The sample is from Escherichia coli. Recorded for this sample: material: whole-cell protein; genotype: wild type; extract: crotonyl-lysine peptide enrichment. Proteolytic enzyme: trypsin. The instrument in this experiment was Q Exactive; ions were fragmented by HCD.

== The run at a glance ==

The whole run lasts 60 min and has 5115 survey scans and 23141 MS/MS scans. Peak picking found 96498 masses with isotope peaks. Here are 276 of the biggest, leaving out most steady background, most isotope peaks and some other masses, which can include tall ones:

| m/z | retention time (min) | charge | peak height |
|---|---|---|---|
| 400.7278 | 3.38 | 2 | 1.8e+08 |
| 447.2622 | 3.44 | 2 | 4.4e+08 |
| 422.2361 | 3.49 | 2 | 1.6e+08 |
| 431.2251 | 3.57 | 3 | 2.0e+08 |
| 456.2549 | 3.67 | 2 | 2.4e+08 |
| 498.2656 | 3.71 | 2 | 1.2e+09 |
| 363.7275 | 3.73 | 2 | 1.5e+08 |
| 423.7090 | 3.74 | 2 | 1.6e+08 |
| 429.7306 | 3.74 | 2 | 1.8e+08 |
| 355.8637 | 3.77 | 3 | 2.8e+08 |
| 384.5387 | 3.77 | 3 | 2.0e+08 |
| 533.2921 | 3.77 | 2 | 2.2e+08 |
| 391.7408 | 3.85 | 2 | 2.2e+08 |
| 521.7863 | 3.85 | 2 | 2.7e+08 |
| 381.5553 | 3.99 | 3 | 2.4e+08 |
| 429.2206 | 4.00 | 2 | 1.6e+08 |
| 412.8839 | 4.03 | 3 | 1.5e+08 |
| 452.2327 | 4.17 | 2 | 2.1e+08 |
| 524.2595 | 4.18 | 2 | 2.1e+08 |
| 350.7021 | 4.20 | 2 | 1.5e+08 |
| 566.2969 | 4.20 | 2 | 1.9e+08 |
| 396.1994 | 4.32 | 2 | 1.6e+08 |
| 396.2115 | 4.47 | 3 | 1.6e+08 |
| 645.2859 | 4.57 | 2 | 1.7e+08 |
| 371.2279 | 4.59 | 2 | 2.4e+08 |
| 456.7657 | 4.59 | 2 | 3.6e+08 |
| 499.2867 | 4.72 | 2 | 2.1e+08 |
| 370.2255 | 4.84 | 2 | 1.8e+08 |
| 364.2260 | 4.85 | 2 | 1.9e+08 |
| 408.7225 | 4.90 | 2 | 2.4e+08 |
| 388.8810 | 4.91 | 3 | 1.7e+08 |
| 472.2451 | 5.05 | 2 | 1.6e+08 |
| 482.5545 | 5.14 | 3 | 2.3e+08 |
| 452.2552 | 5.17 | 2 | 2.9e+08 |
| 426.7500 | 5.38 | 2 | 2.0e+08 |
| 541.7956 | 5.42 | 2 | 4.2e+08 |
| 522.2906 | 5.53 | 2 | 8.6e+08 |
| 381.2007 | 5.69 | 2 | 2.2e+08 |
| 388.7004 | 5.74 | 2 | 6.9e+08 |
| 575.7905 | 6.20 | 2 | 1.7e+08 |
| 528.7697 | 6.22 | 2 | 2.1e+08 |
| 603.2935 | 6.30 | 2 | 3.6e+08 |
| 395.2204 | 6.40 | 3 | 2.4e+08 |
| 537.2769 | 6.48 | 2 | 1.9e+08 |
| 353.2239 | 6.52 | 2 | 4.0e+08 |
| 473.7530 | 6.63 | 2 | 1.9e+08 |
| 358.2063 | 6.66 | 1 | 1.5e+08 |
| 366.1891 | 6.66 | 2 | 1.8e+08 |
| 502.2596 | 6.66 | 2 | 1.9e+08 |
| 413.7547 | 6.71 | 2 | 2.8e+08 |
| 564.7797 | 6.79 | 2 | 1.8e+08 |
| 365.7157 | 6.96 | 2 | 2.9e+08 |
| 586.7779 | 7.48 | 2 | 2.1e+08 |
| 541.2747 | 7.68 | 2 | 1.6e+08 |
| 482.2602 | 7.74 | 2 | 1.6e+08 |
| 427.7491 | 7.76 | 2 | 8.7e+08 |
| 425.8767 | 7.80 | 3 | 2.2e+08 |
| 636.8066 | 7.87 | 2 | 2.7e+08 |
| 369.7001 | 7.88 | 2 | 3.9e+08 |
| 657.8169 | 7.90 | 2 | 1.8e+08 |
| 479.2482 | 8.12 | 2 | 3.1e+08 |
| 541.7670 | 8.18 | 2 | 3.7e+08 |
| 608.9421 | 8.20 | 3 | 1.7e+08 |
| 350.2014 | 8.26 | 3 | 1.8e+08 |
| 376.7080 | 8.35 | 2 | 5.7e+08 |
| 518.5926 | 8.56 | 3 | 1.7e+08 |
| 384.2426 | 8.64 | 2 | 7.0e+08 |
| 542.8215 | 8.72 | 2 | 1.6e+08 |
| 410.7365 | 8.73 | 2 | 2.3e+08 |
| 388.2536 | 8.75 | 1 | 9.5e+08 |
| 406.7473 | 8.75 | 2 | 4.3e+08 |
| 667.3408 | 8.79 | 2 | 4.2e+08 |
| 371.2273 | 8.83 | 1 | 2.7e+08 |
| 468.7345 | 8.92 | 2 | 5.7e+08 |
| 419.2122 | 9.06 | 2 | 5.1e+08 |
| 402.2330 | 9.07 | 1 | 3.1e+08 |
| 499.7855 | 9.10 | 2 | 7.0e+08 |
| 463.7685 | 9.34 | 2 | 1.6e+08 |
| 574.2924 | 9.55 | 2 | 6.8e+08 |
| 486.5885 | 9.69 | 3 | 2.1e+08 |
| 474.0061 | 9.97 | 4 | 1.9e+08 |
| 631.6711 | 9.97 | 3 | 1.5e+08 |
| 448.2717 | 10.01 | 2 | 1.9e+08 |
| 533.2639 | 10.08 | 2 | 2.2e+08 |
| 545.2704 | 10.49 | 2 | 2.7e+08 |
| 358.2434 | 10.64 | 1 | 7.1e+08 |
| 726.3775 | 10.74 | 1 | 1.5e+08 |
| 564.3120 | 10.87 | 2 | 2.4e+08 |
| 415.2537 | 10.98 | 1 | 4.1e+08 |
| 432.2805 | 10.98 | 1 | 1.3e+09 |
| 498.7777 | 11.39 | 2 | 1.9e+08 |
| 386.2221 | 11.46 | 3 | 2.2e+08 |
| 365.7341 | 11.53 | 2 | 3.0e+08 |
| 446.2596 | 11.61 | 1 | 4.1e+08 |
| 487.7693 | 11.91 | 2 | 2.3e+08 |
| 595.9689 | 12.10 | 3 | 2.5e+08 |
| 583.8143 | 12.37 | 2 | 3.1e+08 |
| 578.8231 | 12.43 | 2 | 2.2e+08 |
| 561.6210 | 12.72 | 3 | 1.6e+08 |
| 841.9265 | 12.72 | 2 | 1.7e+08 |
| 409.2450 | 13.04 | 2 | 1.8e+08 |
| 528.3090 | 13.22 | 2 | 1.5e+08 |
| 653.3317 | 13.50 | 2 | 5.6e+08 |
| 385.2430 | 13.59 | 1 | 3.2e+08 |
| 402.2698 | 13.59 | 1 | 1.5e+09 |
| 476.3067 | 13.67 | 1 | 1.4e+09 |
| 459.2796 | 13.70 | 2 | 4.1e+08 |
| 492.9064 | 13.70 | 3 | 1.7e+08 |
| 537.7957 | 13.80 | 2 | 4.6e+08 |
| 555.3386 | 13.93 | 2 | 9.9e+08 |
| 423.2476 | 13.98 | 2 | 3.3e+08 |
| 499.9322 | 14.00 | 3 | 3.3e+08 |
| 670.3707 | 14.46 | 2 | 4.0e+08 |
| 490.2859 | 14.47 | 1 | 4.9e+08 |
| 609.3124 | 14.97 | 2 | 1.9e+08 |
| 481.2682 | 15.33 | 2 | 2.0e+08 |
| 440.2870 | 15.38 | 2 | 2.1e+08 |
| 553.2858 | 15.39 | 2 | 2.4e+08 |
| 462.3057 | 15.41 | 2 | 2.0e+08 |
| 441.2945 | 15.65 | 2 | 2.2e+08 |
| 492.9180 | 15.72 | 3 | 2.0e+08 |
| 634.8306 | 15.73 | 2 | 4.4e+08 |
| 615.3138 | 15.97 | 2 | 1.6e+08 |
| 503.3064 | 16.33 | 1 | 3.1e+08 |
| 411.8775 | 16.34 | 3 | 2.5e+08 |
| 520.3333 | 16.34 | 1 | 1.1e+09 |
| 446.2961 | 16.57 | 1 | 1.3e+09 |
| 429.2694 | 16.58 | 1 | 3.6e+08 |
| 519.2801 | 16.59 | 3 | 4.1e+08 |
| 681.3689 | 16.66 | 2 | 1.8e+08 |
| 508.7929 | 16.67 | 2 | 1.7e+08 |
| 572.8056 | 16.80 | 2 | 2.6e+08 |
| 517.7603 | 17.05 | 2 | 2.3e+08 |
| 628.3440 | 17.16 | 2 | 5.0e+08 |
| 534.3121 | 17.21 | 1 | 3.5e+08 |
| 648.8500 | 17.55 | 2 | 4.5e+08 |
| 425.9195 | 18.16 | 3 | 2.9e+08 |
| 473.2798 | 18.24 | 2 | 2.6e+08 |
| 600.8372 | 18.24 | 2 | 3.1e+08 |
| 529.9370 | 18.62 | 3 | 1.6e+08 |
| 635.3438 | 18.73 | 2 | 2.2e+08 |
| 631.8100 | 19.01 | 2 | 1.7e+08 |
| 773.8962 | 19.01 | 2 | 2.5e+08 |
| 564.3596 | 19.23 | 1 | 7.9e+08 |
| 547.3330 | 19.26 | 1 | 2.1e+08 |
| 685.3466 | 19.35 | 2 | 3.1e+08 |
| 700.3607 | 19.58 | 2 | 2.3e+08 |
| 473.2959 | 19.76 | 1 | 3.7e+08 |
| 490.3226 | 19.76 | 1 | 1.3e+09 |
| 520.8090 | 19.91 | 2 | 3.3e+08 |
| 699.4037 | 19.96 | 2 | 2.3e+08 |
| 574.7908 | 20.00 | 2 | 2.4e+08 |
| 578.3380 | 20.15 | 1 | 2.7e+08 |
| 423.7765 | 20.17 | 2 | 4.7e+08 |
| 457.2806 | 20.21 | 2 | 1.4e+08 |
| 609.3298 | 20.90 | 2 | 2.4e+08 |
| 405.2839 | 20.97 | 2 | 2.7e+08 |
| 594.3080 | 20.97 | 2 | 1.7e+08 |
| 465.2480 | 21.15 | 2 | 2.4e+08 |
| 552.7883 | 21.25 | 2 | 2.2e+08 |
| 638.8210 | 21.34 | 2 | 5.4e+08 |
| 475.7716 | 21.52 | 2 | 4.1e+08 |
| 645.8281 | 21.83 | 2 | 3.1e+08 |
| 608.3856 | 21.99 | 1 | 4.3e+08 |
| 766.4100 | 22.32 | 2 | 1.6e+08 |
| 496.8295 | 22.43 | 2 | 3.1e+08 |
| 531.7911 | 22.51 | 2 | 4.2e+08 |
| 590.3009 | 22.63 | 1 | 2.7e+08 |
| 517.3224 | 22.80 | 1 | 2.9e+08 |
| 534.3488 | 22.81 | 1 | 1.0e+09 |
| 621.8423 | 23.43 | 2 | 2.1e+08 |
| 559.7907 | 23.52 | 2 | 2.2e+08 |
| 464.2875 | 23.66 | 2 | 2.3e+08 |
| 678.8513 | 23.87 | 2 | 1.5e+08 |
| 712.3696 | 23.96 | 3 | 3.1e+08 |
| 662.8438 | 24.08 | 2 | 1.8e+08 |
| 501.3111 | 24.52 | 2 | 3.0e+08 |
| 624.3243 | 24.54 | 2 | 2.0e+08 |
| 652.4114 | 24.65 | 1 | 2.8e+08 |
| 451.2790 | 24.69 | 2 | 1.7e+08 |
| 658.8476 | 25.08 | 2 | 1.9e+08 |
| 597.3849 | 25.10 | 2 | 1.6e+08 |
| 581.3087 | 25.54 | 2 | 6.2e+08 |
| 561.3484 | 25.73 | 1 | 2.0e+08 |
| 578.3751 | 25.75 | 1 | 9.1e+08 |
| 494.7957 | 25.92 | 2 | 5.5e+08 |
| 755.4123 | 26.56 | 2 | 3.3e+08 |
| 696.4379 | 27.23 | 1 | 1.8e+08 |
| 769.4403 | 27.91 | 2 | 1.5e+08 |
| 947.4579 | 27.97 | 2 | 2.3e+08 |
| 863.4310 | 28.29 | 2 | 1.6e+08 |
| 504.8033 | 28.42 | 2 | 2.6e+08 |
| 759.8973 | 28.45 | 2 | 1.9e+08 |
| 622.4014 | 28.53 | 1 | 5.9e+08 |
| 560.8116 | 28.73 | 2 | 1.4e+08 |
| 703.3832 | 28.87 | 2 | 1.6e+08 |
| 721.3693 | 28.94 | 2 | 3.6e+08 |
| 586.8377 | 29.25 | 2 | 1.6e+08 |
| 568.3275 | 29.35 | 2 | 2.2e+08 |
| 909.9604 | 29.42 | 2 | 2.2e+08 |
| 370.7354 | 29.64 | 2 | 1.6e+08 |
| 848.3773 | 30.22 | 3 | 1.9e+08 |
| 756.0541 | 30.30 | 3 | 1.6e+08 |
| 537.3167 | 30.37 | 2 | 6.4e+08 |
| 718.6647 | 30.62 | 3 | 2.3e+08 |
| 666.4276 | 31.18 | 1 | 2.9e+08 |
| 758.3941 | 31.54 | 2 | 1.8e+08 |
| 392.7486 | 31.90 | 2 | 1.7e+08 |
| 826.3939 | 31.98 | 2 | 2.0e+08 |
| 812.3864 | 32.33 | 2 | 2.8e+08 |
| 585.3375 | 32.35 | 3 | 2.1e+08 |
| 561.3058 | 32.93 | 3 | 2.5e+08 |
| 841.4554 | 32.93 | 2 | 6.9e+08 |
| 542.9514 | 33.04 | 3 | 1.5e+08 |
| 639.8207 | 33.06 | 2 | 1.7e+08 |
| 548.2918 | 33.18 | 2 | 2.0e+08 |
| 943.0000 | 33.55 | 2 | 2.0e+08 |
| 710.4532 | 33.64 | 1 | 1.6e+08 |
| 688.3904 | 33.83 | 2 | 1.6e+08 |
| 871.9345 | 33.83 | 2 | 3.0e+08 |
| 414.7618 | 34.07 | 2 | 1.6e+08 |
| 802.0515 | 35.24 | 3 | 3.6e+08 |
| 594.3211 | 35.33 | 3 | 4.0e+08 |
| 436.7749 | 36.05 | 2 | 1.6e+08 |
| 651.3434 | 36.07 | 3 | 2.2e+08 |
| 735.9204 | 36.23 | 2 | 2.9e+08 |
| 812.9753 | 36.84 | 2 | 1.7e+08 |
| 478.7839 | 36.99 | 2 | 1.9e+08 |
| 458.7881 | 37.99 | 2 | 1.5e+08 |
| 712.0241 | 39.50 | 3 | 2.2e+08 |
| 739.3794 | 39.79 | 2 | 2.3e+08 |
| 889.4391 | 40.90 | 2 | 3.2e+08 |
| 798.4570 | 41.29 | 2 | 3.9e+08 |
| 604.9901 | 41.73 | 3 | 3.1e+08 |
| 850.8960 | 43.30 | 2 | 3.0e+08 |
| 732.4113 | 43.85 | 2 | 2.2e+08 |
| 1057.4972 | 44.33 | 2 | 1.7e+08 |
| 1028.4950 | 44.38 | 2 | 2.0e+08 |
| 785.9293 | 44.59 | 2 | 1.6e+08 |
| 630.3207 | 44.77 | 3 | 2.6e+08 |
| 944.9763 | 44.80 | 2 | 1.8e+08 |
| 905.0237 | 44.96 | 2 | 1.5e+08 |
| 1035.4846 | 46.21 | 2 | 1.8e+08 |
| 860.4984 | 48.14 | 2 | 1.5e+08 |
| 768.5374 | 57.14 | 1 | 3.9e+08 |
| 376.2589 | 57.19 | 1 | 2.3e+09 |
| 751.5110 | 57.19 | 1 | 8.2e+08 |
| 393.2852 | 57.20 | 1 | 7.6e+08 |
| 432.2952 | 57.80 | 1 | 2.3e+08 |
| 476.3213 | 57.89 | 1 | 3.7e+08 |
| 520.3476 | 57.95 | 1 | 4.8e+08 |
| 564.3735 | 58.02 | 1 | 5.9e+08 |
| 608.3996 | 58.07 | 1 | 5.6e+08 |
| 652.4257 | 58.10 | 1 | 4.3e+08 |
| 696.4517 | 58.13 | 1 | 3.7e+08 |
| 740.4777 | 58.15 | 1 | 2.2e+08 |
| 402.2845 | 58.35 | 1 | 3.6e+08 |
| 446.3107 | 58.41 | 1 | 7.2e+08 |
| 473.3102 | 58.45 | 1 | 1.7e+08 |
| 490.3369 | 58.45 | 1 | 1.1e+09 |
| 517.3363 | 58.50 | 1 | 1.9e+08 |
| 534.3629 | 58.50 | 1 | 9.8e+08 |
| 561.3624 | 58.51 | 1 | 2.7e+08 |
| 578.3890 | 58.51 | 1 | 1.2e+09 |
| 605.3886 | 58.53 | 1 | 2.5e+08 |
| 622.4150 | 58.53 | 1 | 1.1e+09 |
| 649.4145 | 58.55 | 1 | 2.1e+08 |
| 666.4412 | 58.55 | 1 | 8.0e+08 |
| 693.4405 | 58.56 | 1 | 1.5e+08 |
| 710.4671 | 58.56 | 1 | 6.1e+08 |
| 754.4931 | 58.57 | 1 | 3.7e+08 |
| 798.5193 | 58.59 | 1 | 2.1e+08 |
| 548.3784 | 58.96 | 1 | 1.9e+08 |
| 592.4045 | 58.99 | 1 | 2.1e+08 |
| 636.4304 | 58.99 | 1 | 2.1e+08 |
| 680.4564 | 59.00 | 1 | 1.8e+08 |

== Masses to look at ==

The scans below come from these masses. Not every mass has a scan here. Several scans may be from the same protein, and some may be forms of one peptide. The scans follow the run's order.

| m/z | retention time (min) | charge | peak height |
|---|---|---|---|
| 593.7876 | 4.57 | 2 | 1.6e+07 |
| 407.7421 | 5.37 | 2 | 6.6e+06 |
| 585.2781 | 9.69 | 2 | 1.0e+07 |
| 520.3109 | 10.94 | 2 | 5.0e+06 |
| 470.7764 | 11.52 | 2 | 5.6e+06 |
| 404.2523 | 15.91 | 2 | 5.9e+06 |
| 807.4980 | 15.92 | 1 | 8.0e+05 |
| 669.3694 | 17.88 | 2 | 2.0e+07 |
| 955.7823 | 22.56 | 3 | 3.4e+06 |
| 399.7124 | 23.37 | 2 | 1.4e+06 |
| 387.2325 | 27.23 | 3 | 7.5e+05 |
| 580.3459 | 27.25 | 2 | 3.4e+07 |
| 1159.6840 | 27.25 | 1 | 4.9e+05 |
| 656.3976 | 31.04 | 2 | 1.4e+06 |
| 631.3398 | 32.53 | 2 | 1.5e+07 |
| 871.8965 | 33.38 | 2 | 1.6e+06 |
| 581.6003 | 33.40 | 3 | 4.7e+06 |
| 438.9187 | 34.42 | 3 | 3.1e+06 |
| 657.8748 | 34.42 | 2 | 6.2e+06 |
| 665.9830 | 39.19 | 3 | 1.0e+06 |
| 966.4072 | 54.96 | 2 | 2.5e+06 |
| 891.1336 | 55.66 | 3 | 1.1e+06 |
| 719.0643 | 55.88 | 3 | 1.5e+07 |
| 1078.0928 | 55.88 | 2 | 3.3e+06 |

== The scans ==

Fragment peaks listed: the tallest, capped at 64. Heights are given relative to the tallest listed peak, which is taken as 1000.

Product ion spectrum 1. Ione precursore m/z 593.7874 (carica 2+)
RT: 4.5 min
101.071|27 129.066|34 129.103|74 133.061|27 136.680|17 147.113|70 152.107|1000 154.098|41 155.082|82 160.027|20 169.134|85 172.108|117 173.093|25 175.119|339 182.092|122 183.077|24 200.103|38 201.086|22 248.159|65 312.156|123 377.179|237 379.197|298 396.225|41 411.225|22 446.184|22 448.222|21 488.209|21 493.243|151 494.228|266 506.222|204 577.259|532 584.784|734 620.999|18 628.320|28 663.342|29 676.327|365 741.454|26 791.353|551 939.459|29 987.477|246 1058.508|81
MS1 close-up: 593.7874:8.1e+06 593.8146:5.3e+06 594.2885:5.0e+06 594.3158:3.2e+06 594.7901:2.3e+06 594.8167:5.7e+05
Call: QAK(+68.03)DVAESDR (secure)
Identified fragments: {"a1+": 101.07, "a2+": 172.11, "int AE-CO": 173.09, "y1+": 175.12, "b2-H2O+": 182.09, "b2-NH3+": 183.08, "b2+": 200.10, "int AE": 201.09, "int K(+68.03)D": 312.16, "y3+": 377.18, "b3-NH3+": 379.20, "b3+": 396.23, "int K(+68.03)DV": 411.23, "y4-H2O+": 488.21, "b4-H2O+": 493.24, "b4-NH3+": 494.23, "y4+": 506.22, "y5+": 577.26, "precursor-H2O++": 584.78, "b6-H2O+": 663.34, "y6+": 676.33, "y7+": 791.35, "y8+": 987.48, "y9+": 1058.51}

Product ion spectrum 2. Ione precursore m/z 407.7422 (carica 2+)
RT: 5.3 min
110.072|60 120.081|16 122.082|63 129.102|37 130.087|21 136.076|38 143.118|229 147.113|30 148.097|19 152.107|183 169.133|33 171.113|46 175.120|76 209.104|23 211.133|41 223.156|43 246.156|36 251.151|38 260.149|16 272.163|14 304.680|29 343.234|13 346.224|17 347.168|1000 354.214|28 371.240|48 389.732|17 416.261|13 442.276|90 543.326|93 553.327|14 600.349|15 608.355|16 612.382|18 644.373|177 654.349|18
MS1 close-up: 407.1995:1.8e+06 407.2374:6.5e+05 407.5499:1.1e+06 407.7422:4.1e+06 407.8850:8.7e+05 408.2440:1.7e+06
Call: GLTTK(+68.03)AR (secure)
Identified fragments: {"a2+": 143.12, "b2+": 171.11, "y1+": 175.12, "y2+": 246.16, "b3+": 272.16, "y3+": 442.28, "y4+": 543.33, "y5+": 644.37}

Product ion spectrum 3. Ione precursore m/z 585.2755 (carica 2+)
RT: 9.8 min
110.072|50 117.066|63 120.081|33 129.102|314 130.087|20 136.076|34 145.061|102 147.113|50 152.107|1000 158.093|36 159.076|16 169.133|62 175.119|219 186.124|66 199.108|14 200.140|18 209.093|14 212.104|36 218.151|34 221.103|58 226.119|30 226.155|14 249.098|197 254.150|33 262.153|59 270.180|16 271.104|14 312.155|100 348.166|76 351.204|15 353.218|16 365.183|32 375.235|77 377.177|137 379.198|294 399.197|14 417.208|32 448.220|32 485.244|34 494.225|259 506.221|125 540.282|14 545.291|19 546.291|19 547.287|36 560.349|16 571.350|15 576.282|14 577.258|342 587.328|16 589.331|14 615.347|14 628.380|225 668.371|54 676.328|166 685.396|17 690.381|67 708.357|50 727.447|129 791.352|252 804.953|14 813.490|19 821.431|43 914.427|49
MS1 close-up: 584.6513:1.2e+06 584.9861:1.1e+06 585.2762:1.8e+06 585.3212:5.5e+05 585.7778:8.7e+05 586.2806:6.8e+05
Compared with scan 1, this peptide measures about 17.02 Da lighter. Recurring here: that scan's y1+, y3+, y4+, y5+, y6+ and y7+. Moved by the same mass: that scan's b3+ to 379.20.
Call: (-17.03)-QAK(+68.03)DVAESDR (secure)
Identified fragments: {"y1-NH3+": 158.09, "y1+": 175.12, "a3+": 351.20, "y3+": 377.18, "b3+": 379.20, "b4+": 494.23, "y4+": 506.22, "y5+": 577.26, "y6+": 676.33, "y7+": 791.35}

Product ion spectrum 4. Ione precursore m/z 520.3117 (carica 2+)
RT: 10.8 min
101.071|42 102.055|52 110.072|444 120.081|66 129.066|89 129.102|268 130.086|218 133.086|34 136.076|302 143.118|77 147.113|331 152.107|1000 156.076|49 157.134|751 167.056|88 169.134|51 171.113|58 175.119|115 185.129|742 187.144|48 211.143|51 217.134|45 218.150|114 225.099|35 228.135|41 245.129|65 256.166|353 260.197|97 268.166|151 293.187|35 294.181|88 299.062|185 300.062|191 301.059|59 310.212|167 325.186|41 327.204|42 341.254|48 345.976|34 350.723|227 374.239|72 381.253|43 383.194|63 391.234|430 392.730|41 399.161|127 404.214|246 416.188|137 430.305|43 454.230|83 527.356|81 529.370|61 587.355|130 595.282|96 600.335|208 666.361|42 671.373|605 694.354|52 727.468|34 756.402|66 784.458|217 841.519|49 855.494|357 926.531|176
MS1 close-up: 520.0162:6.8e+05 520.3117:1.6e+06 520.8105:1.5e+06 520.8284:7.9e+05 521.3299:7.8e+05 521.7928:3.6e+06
Call: LAAIAK(+68.03)GEAK (probable)
Identified fragments: {"E immonium": 102.06, "y1-H2O+": 129.10, "y1-NH3+": 130.09, "y1+": 147.11, "a2+": 157.13, "b2+": 185.13, "y2+": 218.15, "b3+": 256.17, "int AK(+68.03)": 268.17, "int AK(+68.03)G": 325.19, "int AAIA": 327.20, "int IAK(+68.03)": 381.25, "int K(+68.03)GE": 383.19, "y7++": 392.73, "y4+": 404.21, "int AK(+68.03)GE": 454.23, "y5+": 600.34, "y6+": 671.37, "y7+": 784.46, "y8+": 855.49, "y9+": 926.53}

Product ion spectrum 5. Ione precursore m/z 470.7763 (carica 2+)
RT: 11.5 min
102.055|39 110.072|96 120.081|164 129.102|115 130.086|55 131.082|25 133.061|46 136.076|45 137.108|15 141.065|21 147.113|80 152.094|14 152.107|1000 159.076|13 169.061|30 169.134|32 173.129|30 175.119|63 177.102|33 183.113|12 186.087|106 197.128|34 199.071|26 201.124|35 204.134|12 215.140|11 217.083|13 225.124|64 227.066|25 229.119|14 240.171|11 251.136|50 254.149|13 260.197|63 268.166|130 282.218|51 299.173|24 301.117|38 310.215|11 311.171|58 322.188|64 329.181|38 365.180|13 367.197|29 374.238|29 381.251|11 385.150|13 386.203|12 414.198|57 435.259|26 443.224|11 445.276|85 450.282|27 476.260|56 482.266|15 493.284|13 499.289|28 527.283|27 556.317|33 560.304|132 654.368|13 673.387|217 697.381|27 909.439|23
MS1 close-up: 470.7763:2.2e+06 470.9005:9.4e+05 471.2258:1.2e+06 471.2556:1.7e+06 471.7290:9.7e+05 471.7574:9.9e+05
Call: AK(+68.03)LDANLK (secure)
Identified fragments: {"y1-H2O+": 129.10, "y1-NH3+": 130.09, "y1+": 147.11, "a2+": 240.17, "b2-NH3+": 251.14, "y2+": 260.20, "b2+": 268.17, "int ANL": 299.17, "int DAN": 301.12, "y3+": 374.24, "b3+": 381.25, "int LDAN": 414.20, "y7++": 435.26, "y4+": 445.28, "y5+": 560.30, "y6+": 673.39}

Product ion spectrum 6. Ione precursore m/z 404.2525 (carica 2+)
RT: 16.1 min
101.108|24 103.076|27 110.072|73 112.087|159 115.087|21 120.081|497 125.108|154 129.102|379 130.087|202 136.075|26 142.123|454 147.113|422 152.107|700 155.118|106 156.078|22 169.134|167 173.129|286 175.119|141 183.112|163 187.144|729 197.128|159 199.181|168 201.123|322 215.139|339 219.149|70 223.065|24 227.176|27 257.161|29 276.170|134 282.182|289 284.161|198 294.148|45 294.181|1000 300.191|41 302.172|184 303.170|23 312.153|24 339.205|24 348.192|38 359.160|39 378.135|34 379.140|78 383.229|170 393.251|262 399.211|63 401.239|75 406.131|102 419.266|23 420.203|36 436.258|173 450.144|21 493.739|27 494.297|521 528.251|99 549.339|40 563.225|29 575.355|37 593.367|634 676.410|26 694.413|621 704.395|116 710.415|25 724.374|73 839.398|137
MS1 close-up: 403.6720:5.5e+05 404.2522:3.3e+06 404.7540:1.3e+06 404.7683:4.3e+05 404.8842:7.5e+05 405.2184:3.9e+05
Call: LTVTVFK (secure)
Identified fragments: {"K immonium": 101.11, "F immonium": 120.08, "y1-H2O+": 129.10, "y1-NH3+": 130.09, "y1+": 147.11, "int TV-CO": 173.13, "int TV-H2O": 183.11, "a2+": 187.14, "b2-H2O+": 197.13, "int TV": 201.12, "b2+": 215.14, "y2-H2O+": 276.17, "int VTV-H2O": 282.18, "int TVT-H2O": 284.16, "y2+": 294.18, "int VTV": 300.19, "int TVT": 302.17, "int TVF": 348.19, "y3+": 393.25, "int TVTV": 401.24, "y4+": 494.30, "y5-H2O+": 575.36, "y5+": 593.37, "y6-H2O+": 676.41, "y6+": 694.41}

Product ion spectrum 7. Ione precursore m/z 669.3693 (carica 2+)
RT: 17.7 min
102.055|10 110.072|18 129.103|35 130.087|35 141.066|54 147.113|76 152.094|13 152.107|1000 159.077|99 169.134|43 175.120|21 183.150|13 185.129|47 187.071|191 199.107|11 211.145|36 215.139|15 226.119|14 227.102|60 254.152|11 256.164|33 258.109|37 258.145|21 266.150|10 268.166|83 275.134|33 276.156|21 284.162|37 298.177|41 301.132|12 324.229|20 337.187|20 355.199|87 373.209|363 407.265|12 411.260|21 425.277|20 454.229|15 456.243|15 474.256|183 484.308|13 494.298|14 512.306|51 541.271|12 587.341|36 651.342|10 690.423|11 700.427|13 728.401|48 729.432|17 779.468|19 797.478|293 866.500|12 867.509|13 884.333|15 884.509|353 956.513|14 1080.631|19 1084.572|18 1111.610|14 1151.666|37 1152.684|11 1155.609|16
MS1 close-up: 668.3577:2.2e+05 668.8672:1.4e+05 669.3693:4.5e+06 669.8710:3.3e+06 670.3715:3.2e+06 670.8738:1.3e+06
Call: GEAK(+68.03)SPLLTPEK (secure)
Identified fragments: {"E immonium": 102.06, "y1-H2O+": 129.10, "y1-NH3+": 130.09, "y1+": 147.11, "a2+": 159.08, "int PL-CO": 183.15, "b2+": 187.07, "int TP": 199.11, "int PL": 211.15, "int LT": 215.14, "int PE": 227.10, "int K(+68.03)S-CO": 256.16, "b3+": 258.11, "y2-H2O+": 258.15, "int K(+68.03)S-H2O": 266.15, "int AK(+68.03)": 268.17, "y2+": 276.16, "int K(+68.03)S": 284.16, "int SPL": 298.18, "int PLL": 324.23, "y3-H2O+": 355.20, "y3+": 373.21, "int SPLL": 411.26, "int PLLT": 425.28, "b4+": 454.23, "y4-H2O+": 456.24, "y4+": 474.26, "int K(+68.03)SPL": 494.30, "y5+": 587.34, "y6+": 700.43, "y7-H2O+": 779.47, "y7+": 797.48, "y8-H2O+": 866.50, "y8-H2O+ isotope": 867.51, "y8+": 884.51, "y9+": 1080.63, "y10+": 1151.67}

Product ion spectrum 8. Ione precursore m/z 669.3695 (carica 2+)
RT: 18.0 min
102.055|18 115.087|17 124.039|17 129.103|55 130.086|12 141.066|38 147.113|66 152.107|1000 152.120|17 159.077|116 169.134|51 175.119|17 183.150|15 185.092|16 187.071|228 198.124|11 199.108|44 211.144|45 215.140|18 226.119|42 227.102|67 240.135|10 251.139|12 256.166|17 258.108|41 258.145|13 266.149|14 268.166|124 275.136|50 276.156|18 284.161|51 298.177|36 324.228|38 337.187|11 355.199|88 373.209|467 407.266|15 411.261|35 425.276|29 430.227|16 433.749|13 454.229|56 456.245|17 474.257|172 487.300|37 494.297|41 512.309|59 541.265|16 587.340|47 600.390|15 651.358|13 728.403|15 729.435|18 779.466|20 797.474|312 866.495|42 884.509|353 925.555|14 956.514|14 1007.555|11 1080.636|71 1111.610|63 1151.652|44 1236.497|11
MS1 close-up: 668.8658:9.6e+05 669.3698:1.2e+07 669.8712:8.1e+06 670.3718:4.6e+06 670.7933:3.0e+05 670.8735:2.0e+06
The same precursor as scan 7 and at about the same time. Recurring here: scan 7's y1+, y2+, y3+, y4+, y5+, y7+, y8+ and y9+.
Call: GEAK(+68.03)SPLLTPEK (secure)
Identified fragments: {"E immonium": 102.06, "y1-H2O+": 129.10, "y1-NH3+": 130.09, "y1+": 147.11, "a2+": 159.08, "int PL-CO": 183.15, "int SP": 185.09, "b2+": 187.07, "int TP": 199.11, "int PL": 211.14, "int LT": 215.14, "int PE": 227.10, "int K(+68.03)S-CO": 256.17, "b3+": 258.11, "y2-H2O+": 258.15, "int K(+68.03)S-H2O": 266.15, "int AK(+68.03)": 268.17, "y2+": 276.16, "int K(+68.03)S": 284.16, "int SPL": 298.18, "int PLL": 324.23, "y3-H2O+": 355.20, "y3+": 373.21, "int SPLL": 411.26, "int PLLT": 425.28, "y8-H2O++": 433.75, "b4+": 454.23, "y4-H2O+": 456.25, "y4+": 474.26, "int K(+68.03)SPL": 494.30, "b5+": 541.27, "y5+": 587.34, "y7-H2O+": 779.47, "y7+": 797.47, "y8-H2O+": 866.50, "y8+": 884.51, "y9+": 1080.64}

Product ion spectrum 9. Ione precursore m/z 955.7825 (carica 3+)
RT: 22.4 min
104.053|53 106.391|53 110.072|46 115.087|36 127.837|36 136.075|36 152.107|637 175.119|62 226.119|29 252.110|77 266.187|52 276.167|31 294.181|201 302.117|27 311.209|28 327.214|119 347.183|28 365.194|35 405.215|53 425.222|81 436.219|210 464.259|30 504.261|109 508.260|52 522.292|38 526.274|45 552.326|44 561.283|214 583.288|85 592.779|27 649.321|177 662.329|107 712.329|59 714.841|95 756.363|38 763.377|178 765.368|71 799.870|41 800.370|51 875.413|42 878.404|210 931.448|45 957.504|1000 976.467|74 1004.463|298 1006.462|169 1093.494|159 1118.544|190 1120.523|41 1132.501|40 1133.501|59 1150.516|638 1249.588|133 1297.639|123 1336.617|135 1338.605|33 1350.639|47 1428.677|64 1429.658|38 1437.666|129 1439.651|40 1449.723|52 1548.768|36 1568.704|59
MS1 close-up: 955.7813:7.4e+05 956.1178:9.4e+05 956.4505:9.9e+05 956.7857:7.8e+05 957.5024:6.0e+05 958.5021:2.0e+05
Call: GIRPGAYC(+57.02)EPK(+68.03)MTSVGSQDTTGPMTR (secure)
Identified fragments: {"M immonium": 104.05, "Y immonium": 136.08, "y1+": 175.12, "int PGA": 226.12, "int PK(+68.03)-CO": 266.19, "y2+": 276.17, "int PK(+68.03)": 294.18, "b3+": 327.21, "int PK(+68.03)M": 425.22, "b5-NH3+": 464.26, "y4+": 504.26, "b6+": 552.33, "y5+": 561.28, "b11++": 649.32, "y6+": 662.33, "b12++": 714.84, "b13-H2O++": 756.36, "y7+": 763.38, "b13++": 765.37, "b14-H2O++": 799.87, "b14-NH3++": 800.37, "b8+": 875.41, "y8+": 878.40, "y17++": 931.45, "a9+": 976.47, "b9+": 1004.46, "y9+": 1006.46, "y10+": 1093.49, "y11-H2O+": 1132.50, "y11+": 1150.52, "y12+": 1249.59, "b11+": 1297.64, "y13+": 1336.62, "b12+": 1428.68, "y14+": 1437.67, "y15+": 1568.70}

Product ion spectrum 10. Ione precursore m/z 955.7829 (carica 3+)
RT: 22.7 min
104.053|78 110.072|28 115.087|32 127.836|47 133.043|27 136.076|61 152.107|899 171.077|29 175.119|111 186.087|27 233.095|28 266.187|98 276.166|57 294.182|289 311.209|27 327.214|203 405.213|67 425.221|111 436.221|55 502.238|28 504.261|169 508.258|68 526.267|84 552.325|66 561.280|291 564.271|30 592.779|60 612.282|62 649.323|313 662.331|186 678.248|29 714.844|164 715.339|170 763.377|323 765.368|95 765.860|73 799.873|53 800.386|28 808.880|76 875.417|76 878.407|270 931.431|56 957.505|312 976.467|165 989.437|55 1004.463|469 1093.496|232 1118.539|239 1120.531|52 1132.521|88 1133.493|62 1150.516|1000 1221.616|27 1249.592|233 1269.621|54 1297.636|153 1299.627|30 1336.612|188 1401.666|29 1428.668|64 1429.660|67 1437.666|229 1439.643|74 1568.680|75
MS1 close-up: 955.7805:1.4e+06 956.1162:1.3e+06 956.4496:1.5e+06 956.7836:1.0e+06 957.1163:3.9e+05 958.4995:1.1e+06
The same precursor as scan 9 and at about the same time. Recurring here: scan 9's y7+, y8+, y10+, y11+, y12+, y13+, y14+ and y17++.
Call: GIRPGAYC(+57.02)EPK(+68.03)MTSVGSQDTTGPMTR (secure)
Identified fragments: {"M immonium": 104.05, "C(cam) immonium": 133.04, "Y immonium": 136.08, "y1+": 175.12, "int MT": 233.10, "int PK(+68.03)-CO": 266.19, "y2+": 276.17, "int PK(+68.03)": 294.18, "b3+": 327.21, "int PK(+68.03)M": 425.22, "y4+": 504.26, "int PK(+68.03)MT": 526.27, "b6+": 552.33, "y5+": 561.28, "b11++": 649.32, "y6+": 662.33, "b12++": 714.84, "y7+": 763.38, "b13++": 765.37, "b14-H2O++": 799.87, "b14++": 808.88, "b8+": 875.42, "y8+": 878.41, "y17++": 931.43, "a9+": 976.47, "y9-NH3+": 989.44, "b9+": 1004.46, "y10+": 1093.50, "y11-H2O+": 1132.52, "y11-NH3+": 1133.49, "y11+": 1150.52, "y12+": 1249.59, "b11+": 1297.64, "y13+": 1336.61, "b12+": 1428.67, "b12+ isotope": 1429.66, "y14+": 1437.67}

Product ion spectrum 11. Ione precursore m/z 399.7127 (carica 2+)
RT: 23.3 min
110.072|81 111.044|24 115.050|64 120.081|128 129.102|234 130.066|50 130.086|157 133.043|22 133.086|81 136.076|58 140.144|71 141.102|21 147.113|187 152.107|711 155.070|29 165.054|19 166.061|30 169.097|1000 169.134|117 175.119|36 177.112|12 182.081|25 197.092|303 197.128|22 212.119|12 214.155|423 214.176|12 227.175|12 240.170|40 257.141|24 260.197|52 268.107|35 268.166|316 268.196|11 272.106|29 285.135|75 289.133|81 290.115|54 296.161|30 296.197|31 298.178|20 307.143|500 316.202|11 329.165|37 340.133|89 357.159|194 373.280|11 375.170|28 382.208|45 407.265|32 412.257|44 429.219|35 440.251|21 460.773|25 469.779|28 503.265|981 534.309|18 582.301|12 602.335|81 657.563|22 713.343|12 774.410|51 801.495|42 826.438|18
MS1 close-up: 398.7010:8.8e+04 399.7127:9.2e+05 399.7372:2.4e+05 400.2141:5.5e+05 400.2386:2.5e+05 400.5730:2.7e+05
Call: none found

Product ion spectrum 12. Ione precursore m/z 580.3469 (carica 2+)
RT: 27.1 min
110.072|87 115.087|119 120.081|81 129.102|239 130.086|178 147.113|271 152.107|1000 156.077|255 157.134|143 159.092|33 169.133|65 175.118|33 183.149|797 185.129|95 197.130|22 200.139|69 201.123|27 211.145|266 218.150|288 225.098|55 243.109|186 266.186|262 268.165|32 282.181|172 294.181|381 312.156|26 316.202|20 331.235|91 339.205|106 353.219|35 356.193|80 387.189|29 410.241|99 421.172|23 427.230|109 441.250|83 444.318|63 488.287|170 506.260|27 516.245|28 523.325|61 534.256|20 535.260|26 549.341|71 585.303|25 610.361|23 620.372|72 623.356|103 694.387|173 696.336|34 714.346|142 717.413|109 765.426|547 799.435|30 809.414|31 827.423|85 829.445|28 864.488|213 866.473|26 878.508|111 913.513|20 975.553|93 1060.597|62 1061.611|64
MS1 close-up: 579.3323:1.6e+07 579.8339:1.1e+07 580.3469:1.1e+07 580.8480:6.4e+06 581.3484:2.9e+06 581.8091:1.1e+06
Call: LAPIAAK(+68.03)ALSH (probable)
Identified fragments: {"H immonium": 110.07, "y1+": 156.08, "a2+": 157.13, "b2+": 185.13, "y2-H2O+": 225.10, "y2+": 243.11, "b3+": 282.18, "int AAK(+68.03)": 339.21, "int APIA": 353.22, "y3+": 356.19, "int AAK(+68.03)A": 410.24, "y4+": 427.23, "y9++": 488.29, "int PIAAK(+68.03)": 549.34, "y5+": 623.36, "y6+": 694.39, "y7+": 765.43, "y8+": 878.51}

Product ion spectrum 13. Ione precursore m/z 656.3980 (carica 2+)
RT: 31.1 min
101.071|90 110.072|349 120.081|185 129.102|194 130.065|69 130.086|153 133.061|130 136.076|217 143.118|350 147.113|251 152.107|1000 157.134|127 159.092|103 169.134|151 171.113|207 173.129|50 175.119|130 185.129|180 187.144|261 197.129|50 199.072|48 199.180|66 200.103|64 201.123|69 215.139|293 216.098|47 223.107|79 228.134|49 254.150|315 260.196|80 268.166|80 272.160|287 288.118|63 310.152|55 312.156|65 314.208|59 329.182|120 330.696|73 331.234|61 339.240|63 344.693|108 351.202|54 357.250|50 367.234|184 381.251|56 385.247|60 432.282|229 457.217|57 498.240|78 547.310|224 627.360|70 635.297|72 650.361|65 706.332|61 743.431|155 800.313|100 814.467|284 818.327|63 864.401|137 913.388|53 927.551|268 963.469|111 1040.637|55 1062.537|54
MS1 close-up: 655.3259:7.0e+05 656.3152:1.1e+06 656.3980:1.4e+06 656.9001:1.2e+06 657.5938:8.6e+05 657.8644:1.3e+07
Call: not identified

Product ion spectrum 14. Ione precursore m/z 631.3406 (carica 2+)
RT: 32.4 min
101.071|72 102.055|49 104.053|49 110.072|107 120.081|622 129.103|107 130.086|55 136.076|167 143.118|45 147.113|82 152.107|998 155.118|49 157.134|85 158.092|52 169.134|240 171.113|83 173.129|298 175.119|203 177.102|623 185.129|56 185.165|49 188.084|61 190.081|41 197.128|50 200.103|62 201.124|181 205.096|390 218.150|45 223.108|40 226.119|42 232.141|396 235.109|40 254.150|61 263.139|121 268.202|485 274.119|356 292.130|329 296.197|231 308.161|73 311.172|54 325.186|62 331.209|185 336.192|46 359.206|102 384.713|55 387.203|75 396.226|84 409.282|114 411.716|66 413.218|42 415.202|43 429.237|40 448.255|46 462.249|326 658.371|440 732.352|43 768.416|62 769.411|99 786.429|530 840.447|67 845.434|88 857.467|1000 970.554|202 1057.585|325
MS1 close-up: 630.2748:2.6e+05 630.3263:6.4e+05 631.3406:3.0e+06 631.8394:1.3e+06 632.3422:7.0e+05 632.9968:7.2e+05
Call: GFSLAQK(+68.03)MVGR (secure)
Identified fragments: {"Q immonium": 101.07, "M immonium": 104.05, "F immonium": 120.08, "int LA-CO": 157.13, "y1-NH3+": 158.09, "int SL-CO": 173.13, "y1+": 175.12, "a2+": 177.10, "int LA": 185.13, "int AQ": 200.10, "int SL": 201.12, "b2+": 205.10, "y2+": 232.14, "int FS": 235.11, "b3-H2O+": 274.12, "b3+": 292.13, "int QK(+68.03)": 325.19, "y3+": 331.21, "b4-H2O+": 387.20, "int AQK(+68.03)": 396.23, "y7++": 429.24, "y4+": 462.25, "y5+": 658.37, "y6-NH3+": 769.41, "y6+": 786.43, "y7-NH3+": 840.45, "y7+": 857.47, "y8+": 970.55, "y9+": 1057.59}

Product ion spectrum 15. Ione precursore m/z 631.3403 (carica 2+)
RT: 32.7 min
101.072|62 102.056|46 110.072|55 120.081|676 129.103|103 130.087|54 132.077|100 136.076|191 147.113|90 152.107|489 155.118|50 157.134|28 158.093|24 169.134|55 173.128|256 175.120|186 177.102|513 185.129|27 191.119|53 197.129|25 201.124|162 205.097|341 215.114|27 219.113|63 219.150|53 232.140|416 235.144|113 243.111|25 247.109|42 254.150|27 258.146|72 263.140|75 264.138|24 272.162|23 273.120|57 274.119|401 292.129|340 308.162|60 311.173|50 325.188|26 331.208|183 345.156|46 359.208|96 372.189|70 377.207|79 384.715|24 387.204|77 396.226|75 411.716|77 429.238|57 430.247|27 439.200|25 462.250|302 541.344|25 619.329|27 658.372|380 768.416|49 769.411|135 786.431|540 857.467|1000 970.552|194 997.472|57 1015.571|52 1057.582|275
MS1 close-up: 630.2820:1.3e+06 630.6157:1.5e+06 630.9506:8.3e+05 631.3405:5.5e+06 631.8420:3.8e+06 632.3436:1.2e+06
The same precursor as scan 14 and at about the same time. The peaks in common include that scan's y3+, y4+, y5+, y6+, y7+, y7++, y8+ and y9+.
Call: GFSLAQK(+68.03)MVGR (secure)
Identified fragments: {"Q immonium": 101.07, "F immonium": 120.08, "int LA-CO": 157.13, "y1-NH3+": 158.09, "int SL-CO": 173.13, "y1+": 175.12, "a2+": 177.10, "int LA": 185.13, "int SL": 201.12, "b2+": 205.10, "y2-NH3+": 215.11, "y2+": 232.14, "int SLA-H2O": 254.15, "int SLA": 272.16, "b3-H2O+": 274.12, "b3+": 292.13, "int QK(+68.03)": 325.19, "y3+": 331.21, "b4-H2O+": 387.20, "int AQK(+68.03)": 396.23, "y7++": 429.24, "y4+": 462.25, "y5+": 658.37, "y6-NH3+": 769.41, "y6+": 786.43, "y7+": 857.47, "y8+": 970.55, "y9+": 1057.58}

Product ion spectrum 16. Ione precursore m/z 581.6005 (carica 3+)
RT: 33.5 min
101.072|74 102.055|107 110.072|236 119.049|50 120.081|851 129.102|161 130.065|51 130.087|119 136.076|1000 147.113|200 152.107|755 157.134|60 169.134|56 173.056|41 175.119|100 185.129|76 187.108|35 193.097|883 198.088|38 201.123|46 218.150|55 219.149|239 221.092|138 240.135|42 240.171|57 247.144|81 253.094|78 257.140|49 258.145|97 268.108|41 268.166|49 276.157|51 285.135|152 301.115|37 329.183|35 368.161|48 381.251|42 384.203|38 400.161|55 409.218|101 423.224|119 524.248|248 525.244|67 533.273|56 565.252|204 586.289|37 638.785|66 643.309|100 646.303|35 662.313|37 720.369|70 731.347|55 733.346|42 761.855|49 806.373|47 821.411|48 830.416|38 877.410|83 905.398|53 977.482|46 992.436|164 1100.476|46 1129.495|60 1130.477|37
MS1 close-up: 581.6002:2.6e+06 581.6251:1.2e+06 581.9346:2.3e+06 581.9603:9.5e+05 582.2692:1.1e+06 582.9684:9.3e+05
Call: GYFVFHDAYGYFEK (secure)
Identified fragments: {"E immonium": 102.06, "H immonium": 110.07, "F immonium": 120.08, "y1-H2O+": 129.10, "y1-NH3+": 130.09, "Y immonium": 136.08, "y1+": 147.11, "a2+": 193.10, "int FV-CO": 219.15, "b2+": 221.09, "int FV": 247.14, "int HD": 253.09, "y2-H2O+": 258.15, "y2+": 276.16, "y4-NH3++": 285.14, "b3+": 368.16, "int VFH": 384.20, "int FHD": 400.16, "y3+": 423.22, "y9++": 565.25, "y4+": 586.29, "y10++": 638.79, "y5+": 643.31, "b6-H2O+": 733.35, "y12++": 761.86, "y6+": 806.37, "y7+": 877.41, "y8+": 992.44, "b9+": 1100.48, "y9+": 1129.50}

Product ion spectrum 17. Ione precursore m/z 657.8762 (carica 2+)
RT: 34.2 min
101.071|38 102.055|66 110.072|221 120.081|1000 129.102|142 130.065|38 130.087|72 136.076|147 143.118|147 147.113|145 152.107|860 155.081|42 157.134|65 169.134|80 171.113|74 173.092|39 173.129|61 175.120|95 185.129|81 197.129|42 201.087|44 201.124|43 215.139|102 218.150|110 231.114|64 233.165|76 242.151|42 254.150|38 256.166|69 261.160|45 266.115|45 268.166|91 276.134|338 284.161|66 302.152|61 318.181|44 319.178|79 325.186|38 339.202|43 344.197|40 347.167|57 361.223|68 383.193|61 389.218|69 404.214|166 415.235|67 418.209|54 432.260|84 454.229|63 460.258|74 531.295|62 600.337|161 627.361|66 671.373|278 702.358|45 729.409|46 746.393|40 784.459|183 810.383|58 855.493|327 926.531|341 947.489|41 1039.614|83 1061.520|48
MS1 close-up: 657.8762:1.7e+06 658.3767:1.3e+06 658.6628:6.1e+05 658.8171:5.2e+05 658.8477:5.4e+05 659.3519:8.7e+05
Against scan 4, this peptide measures about 275.13 Da heavier. Shared peaks include scan 4's y1+, y2+, y4+, y5+, y6+, y7+, y8+ and y9+. Shifted by that mass: that scan's b2+ to 460.26 (b5+ here), b3+ to 531.30 (b6+ here).
Call: AGFLAAIAK(+68.03)GEAK (secure)
Identified fragments: {"a2+": 101.07, "E immonium": 102.06, "F immonium": 120.08, "y1-H2O+": 129.10, "y1-NH3+": 130.09, "y1+": 147.11, "int LA-CO": 157.13, "int EA-CO": 173.09, "int LA": 185.13, "int EA": 201.09, "y2-NH3+": 201.12, "y2+": 218.15, "int FL-CO": 233.17, "int K(+68.03)G": 254.15, "int LAA": 256.17, "int FL": 261.16, "int AK(+68.03)": 268.17, "b3+": 276.13, "int GFL": 318.18, "int AK(+68.03)G": 325.19, "a4+": 361.22, "int K(+68.03)GE": 383.19, "b4+": 389.22, "y4+": 404.21, "a5+": 432.26, "int AK(+68.03)GE": 454.23, "b5+": 460.26, "b6+": 531.30, "y5+": 600.34, "y6+": 671.37, "y7+": 784.46, "y8+": 855.49, "y9+": 926.53, "y10+": 1039.61}

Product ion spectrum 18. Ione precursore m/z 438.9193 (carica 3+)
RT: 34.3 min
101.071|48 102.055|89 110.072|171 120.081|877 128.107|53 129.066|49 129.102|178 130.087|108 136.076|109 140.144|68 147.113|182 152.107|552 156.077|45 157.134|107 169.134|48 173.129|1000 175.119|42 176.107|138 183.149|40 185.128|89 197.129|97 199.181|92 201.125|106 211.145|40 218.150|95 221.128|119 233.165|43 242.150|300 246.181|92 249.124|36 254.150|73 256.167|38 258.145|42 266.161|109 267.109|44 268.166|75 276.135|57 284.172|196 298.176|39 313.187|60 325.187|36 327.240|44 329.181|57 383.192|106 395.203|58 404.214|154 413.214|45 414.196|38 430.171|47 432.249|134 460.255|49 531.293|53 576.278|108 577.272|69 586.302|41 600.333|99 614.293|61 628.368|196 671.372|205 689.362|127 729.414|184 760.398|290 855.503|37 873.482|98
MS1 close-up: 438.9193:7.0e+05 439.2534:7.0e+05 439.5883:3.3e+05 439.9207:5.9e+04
The same neutral mass as scan 17, at another charge and at about the same time. Recurring here: that scan's b3+, b5+, b6+, y1+, y2+, y4+, y5+ and y6+.
Call: AGFLAAIAK(+68.03)GEAK (secure)
Identified fragments: {"a2+": 101.07, "E immonium": 102.06, "F immonium": 120.08, "b2+": 129.07, "y1-H2O+": 129.10, "y1-NH3+": 130.09, "y1+": 147.11, "y2-NH3+": 201.13, "y2+": 218.15, "int LAA": 256.17, "b3+": 276.14, "int AK(+68.03)G": 325.19, "y3-H2O+": 329.18, "int K(+68.03)GE": 383.19, "y4+": 404.21, "b5+": 460.26, "b6+": 531.29, "y5+": 600.33, "y6+": 671.37}

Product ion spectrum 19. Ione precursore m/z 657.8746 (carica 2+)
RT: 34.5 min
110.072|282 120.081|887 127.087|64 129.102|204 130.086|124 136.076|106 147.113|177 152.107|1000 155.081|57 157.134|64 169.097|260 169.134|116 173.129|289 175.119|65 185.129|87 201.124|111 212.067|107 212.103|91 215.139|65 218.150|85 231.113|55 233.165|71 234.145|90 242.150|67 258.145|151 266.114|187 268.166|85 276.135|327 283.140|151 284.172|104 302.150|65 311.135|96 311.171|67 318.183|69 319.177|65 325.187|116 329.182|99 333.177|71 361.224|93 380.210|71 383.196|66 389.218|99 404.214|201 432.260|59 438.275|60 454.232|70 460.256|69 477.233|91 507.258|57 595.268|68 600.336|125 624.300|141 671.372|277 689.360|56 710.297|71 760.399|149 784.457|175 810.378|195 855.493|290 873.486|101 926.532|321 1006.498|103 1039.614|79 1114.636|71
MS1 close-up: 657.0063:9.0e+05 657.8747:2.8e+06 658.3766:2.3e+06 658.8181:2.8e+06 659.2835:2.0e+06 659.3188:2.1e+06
The same neutral mass as scan 18, at another charge and at about the same time. The peaks in common include scan 18's b3+, b5+, y1+, y2+, y4+, y5+ and y6+.
Call: AGFLAAIAK(+68.03)GEAK (secure)
Identified fragments: {"F immonium": 120.08, "y1-H2O+": 129.10, "y1-NH3+": 130.09, "y1+": 147.11, "y2-NH3+": 201.12, "y2+": 218.15, "b3+": 276.14, "int GFL": 318.18, "int AK(+68.03)G": 325.19, "y3-H2O+": 329.18, "a4+": 361.22, "int K(+68.03)GE": 383.20, "b4+": 389.22, "y4+": 404.21, "a5+": 432.26, "int AK(+68.03)GE": 454.23, "b5+": 460.26, "y5+": 600.34, "y6+": 671.37, "y7+": 784.46, "y8+": 855.49, "y9+": 926.53, "y10+": 1039.61}

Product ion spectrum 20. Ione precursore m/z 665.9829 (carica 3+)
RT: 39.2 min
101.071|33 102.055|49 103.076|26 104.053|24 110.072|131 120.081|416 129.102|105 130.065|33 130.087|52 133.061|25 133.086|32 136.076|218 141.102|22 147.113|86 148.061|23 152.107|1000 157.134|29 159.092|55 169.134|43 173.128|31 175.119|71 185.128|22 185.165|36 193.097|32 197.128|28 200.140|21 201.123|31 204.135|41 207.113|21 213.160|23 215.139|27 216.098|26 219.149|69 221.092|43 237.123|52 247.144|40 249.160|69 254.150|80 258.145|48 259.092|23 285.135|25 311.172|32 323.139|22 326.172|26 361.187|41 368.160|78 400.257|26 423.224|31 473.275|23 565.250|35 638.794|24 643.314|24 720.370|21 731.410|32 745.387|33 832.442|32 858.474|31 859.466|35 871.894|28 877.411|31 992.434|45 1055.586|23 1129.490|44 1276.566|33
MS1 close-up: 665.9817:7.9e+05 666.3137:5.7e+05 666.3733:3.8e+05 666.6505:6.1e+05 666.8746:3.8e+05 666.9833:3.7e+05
Against scan 16, the neutral mass is about 253.15 Da heavier. Shared peaks include scan 16's y1+, y3+, y5+, y7+, y8+, y9+, y9++ and y10++.
Call: GK(+68.03)GYFVFHDAYGYFEK (secure)
Identified fragments: {"E immonium": 102.06, "H immonium": 110.07, "F immonium": 120.08, "y1-H2O+": 129.10, "y1-NH3+": 130.09, "Y immonium": 136.08, "y1+": 147.11, "b2-NH3+": 237.12, "b2+": 254.15, "y2-H2O+": 258.15, "y4-NH3++": 285.14, "b3+": 311.17, "int GYF": 368.16, "y3+": 423.22, "y9++": 565.25, "y10++": 638.79, "y5+": 643.31, "b6+": 720.37, "y14++": 871.89, "y7+": 877.41, "y8+": 992.43, "y9+": 1129.49, "y10+": 1276.57}

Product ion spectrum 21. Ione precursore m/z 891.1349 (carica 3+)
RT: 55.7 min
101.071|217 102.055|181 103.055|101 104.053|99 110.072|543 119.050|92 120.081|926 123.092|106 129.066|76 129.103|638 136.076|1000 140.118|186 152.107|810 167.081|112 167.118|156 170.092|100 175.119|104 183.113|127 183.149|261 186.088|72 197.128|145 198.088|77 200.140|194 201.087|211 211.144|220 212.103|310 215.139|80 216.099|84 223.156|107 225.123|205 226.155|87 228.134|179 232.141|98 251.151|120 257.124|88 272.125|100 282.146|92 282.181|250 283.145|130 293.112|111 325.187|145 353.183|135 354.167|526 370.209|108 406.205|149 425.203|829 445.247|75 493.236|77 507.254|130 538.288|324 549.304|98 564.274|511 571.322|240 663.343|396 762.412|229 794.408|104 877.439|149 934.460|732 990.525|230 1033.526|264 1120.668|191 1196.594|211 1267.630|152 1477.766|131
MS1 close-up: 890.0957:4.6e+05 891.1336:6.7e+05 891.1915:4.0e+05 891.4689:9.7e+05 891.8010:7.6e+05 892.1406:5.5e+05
Call: (-17.03)-QIEALQQK(+68.03)GFPLAYVGDVVGTGSSR (probable)
Identified fragments: {"Q immonium": 101.07, "E immonium": 102.06, "F immonium": 120.08, "Y immonium": 136.08, "y1+": 175.12, "int PL-CO": 183.15, "a2+": 197.13, "int GTG-H2O": 198.09, "int EA": 201.09, "int PL": 211.14, "int GTG": 216.10, "b2+": 225.12, "int QQ": 257.12, "int VGD": 272.13, "int PLA": 282.18, "int QK(+68.03)": 325.19, "b3+": 354.17, "int LQQ": 370.21, "y4+": 406.21, "b4+": 425.20, "int PLAY": 445.25, "y5+": 507.25, "b5+": 538.29, "y6+": 564.27, "y7+": 663.34, "y8+": 762.41, "b7+": 794.41, "y9+": 877.44, "y10+": 934.46, "b8+": 990.53, "y11+": 1033.53, "y12+": 1196.59, "y13+": 1267.63, "y15+": 1477.77}

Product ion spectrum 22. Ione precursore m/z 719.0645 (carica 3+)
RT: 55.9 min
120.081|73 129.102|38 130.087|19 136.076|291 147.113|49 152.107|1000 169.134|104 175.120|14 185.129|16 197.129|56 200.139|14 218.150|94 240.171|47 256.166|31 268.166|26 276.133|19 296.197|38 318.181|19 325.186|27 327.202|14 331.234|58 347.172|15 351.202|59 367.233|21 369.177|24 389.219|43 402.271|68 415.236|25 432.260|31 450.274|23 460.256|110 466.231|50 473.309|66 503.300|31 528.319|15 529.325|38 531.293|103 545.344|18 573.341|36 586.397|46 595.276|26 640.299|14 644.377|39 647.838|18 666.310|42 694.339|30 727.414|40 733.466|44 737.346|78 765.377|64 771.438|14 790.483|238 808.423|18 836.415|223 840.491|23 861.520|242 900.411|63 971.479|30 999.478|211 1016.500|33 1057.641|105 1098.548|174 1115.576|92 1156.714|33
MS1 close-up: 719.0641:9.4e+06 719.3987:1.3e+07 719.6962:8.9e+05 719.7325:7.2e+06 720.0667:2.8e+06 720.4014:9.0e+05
Call: VPPGVDEAAYVK(+68.03)AGFLAAIAK (secure)
Identified fragments: {"F immonium": 120.08, "y1-H2O+": 129.10, "y1-NH3+": 130.09, "Y immonium": 136.08, "y1+": 147.11, "a2+": 169.13, "int LA": 185.13, "b2+": 197.13, "y2-H2O+": 200.14, "y2+": 218.15, "int K(+68.03)A-CO": 240.17, "int LAA": 256.17, "int K(+68.03)A": 268.17, "int AGF": 276.13, "int VK(+68.03)": 296.20, "int GFL": 318.18, "int K(+68.03)AG": 325.19, "int AAIA": 327.20, "y3+": 331.23, "b4+": 351.20, "y7++": 367.23, "int PGVD": 369.18, "int AGFL": 389.22, "y4+": 402.27, "b5-H2O+": 432.26, "b5+": 450.27, "int PPGVD": 466.23, "y5+": 473.31, "y10++": 529.33, "y6+": 586.40, "int PPGVDE": 595.28, "b12++": 647.84, "b7+": 694.34, "y7+": 733.47, "b8+": 765.38, "y8+": 790.48, "a9+": 808.42, "b9+": 836.42, "y9+": 861.52, "a10+": 971.48, "b10+": 999.48, "y10+": 1057.64, "b11+": 1098.55, "y11+": 1156.71}

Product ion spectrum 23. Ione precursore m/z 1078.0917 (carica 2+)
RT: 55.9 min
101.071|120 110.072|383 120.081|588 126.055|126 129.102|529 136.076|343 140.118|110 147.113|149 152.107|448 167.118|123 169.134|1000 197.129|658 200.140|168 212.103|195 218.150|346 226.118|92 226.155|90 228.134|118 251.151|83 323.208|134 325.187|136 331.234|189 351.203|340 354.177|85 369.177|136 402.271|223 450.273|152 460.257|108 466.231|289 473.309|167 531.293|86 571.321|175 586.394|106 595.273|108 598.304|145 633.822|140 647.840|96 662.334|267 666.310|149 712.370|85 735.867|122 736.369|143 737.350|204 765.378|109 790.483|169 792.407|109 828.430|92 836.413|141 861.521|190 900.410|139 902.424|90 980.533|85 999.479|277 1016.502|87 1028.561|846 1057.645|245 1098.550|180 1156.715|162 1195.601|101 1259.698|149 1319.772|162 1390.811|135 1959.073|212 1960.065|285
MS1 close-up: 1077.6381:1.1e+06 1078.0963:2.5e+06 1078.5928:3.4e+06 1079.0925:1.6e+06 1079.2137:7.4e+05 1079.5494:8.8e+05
Same neutral mass as scan 22, at another charge and at about the same time. The peaks in common include that scan's y3+, y4+, y5+, y6+, y8+, y9+, y10+ and y11+.
Call: VPPGVDEAAYVK(+68.03)AGFLAAIAK (secure)
Identified fragments: {"F immonium": 120.08, "y1-H2O+": 129.10, "Y immonium": 136.08, "y1+": 147.11, "a2+": 169.13, "b2+": 197.13, "y2-H2O+": 200.14, "y2+": 218.15, "a4+": 323.21, "int K(+68.03)AG": 325.19, "y3+": 331.23, "b4+": 351.20, "int PGVD": 369.18, "y4+": 402.27, "b5+": 450.27, "int PPGVD": 466.23, "y5+": 473.31, "y6+": 586.39, "int PPGVDE": 595.27, "b12++": 647.84, "b8+": 765.38, "y8+": 790.48, "b9+": 836.41, "y9+": 861.52, "b10+": 999.48, "y20++": 1028.56, "y10+": 1057.65, "b11+": 1098.55, "y11+": 1156.72, "y12+": 1319.77, "y13+": 1390.81, "y19+": 1959.07, "y19+ isotope": 1960.07}

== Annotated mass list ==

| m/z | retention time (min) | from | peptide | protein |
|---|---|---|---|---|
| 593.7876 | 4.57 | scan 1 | QAK(+68.03)DVAESDR | acnB |
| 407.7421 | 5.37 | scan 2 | GLTTK(+68.03)AR | acnB |
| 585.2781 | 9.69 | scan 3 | (-17.03)-QAK(+68.03)DVAESDR | acnB |
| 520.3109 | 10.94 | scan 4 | LAAIAK(+68.03)GEAK | acnB |
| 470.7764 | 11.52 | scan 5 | AK(+68.03)LDANLK | znuA |
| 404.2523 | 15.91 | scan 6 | LTVTVFK | acnB |
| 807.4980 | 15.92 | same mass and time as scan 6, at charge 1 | LTVTVFK | acnB |
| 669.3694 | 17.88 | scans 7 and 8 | GEAK(+68.03)SPLLTPEK | acnB |
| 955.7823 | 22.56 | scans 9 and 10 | GIRPGAYC(+57.02)EPK(+68.03)MTSVGSQDTTGPMTR | acnB |
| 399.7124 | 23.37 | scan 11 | unknown | - |
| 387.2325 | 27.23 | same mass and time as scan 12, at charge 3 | LAPIAAK(+68.03)ALSH | acnB |
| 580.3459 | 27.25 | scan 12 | LAPIAAK(+68.03)ALSH | acnB |
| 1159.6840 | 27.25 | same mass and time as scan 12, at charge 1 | LAPIAAK(+68.03)ALSH | acnB |
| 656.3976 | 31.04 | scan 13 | unknown | - |
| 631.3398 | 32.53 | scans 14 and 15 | GFSLAQK(+68.03)MVGR | acnB |
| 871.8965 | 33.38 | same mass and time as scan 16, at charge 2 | GYFVFHDAYGYFEK | znuA |
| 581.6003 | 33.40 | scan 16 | GYFVFHDAYGYFEK | znuA |
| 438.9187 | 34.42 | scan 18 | AGFLAAIAK(+68.03)GEAK | acnB |
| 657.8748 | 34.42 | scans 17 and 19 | AGFLAAIAK(+68.03)GEAK | acnB |
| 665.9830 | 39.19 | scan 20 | GK(+68.03)GYFVFHDAYGYFEK | znuA |
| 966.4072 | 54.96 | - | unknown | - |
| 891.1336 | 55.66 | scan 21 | (-17.03)-QIEALQQK(+68.03)GFPLAYVGDVVGTGSSR | acnB |
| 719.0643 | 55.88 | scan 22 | VPPGVDEAAYVK(+68.03)AGFLAAIAK | acnB |
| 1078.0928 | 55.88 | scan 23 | VPPGVDEAAYVK(+68.03)AGFLAAIAK | acnB |

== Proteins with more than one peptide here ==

- Scans 1, 2, 3, 4, 6, 7, 8, 9, 10, 12, 14, 15, 17, 18, 19, 21, 22 and 23: 11 peptides of Aconitate hydratase B (acnB, P36683). These scans cover residues 53-85, 111-121, 166-172, 222-246, 352-358, 371-391 and 397-422 of its 865 residues.
- Scans 5, 16 and 20: 3 peptides of High-affinity zinc uptake system protein ZnuA (znuA, P39172). These scans cover residues 171-178 and 200-215 of its 310 residues.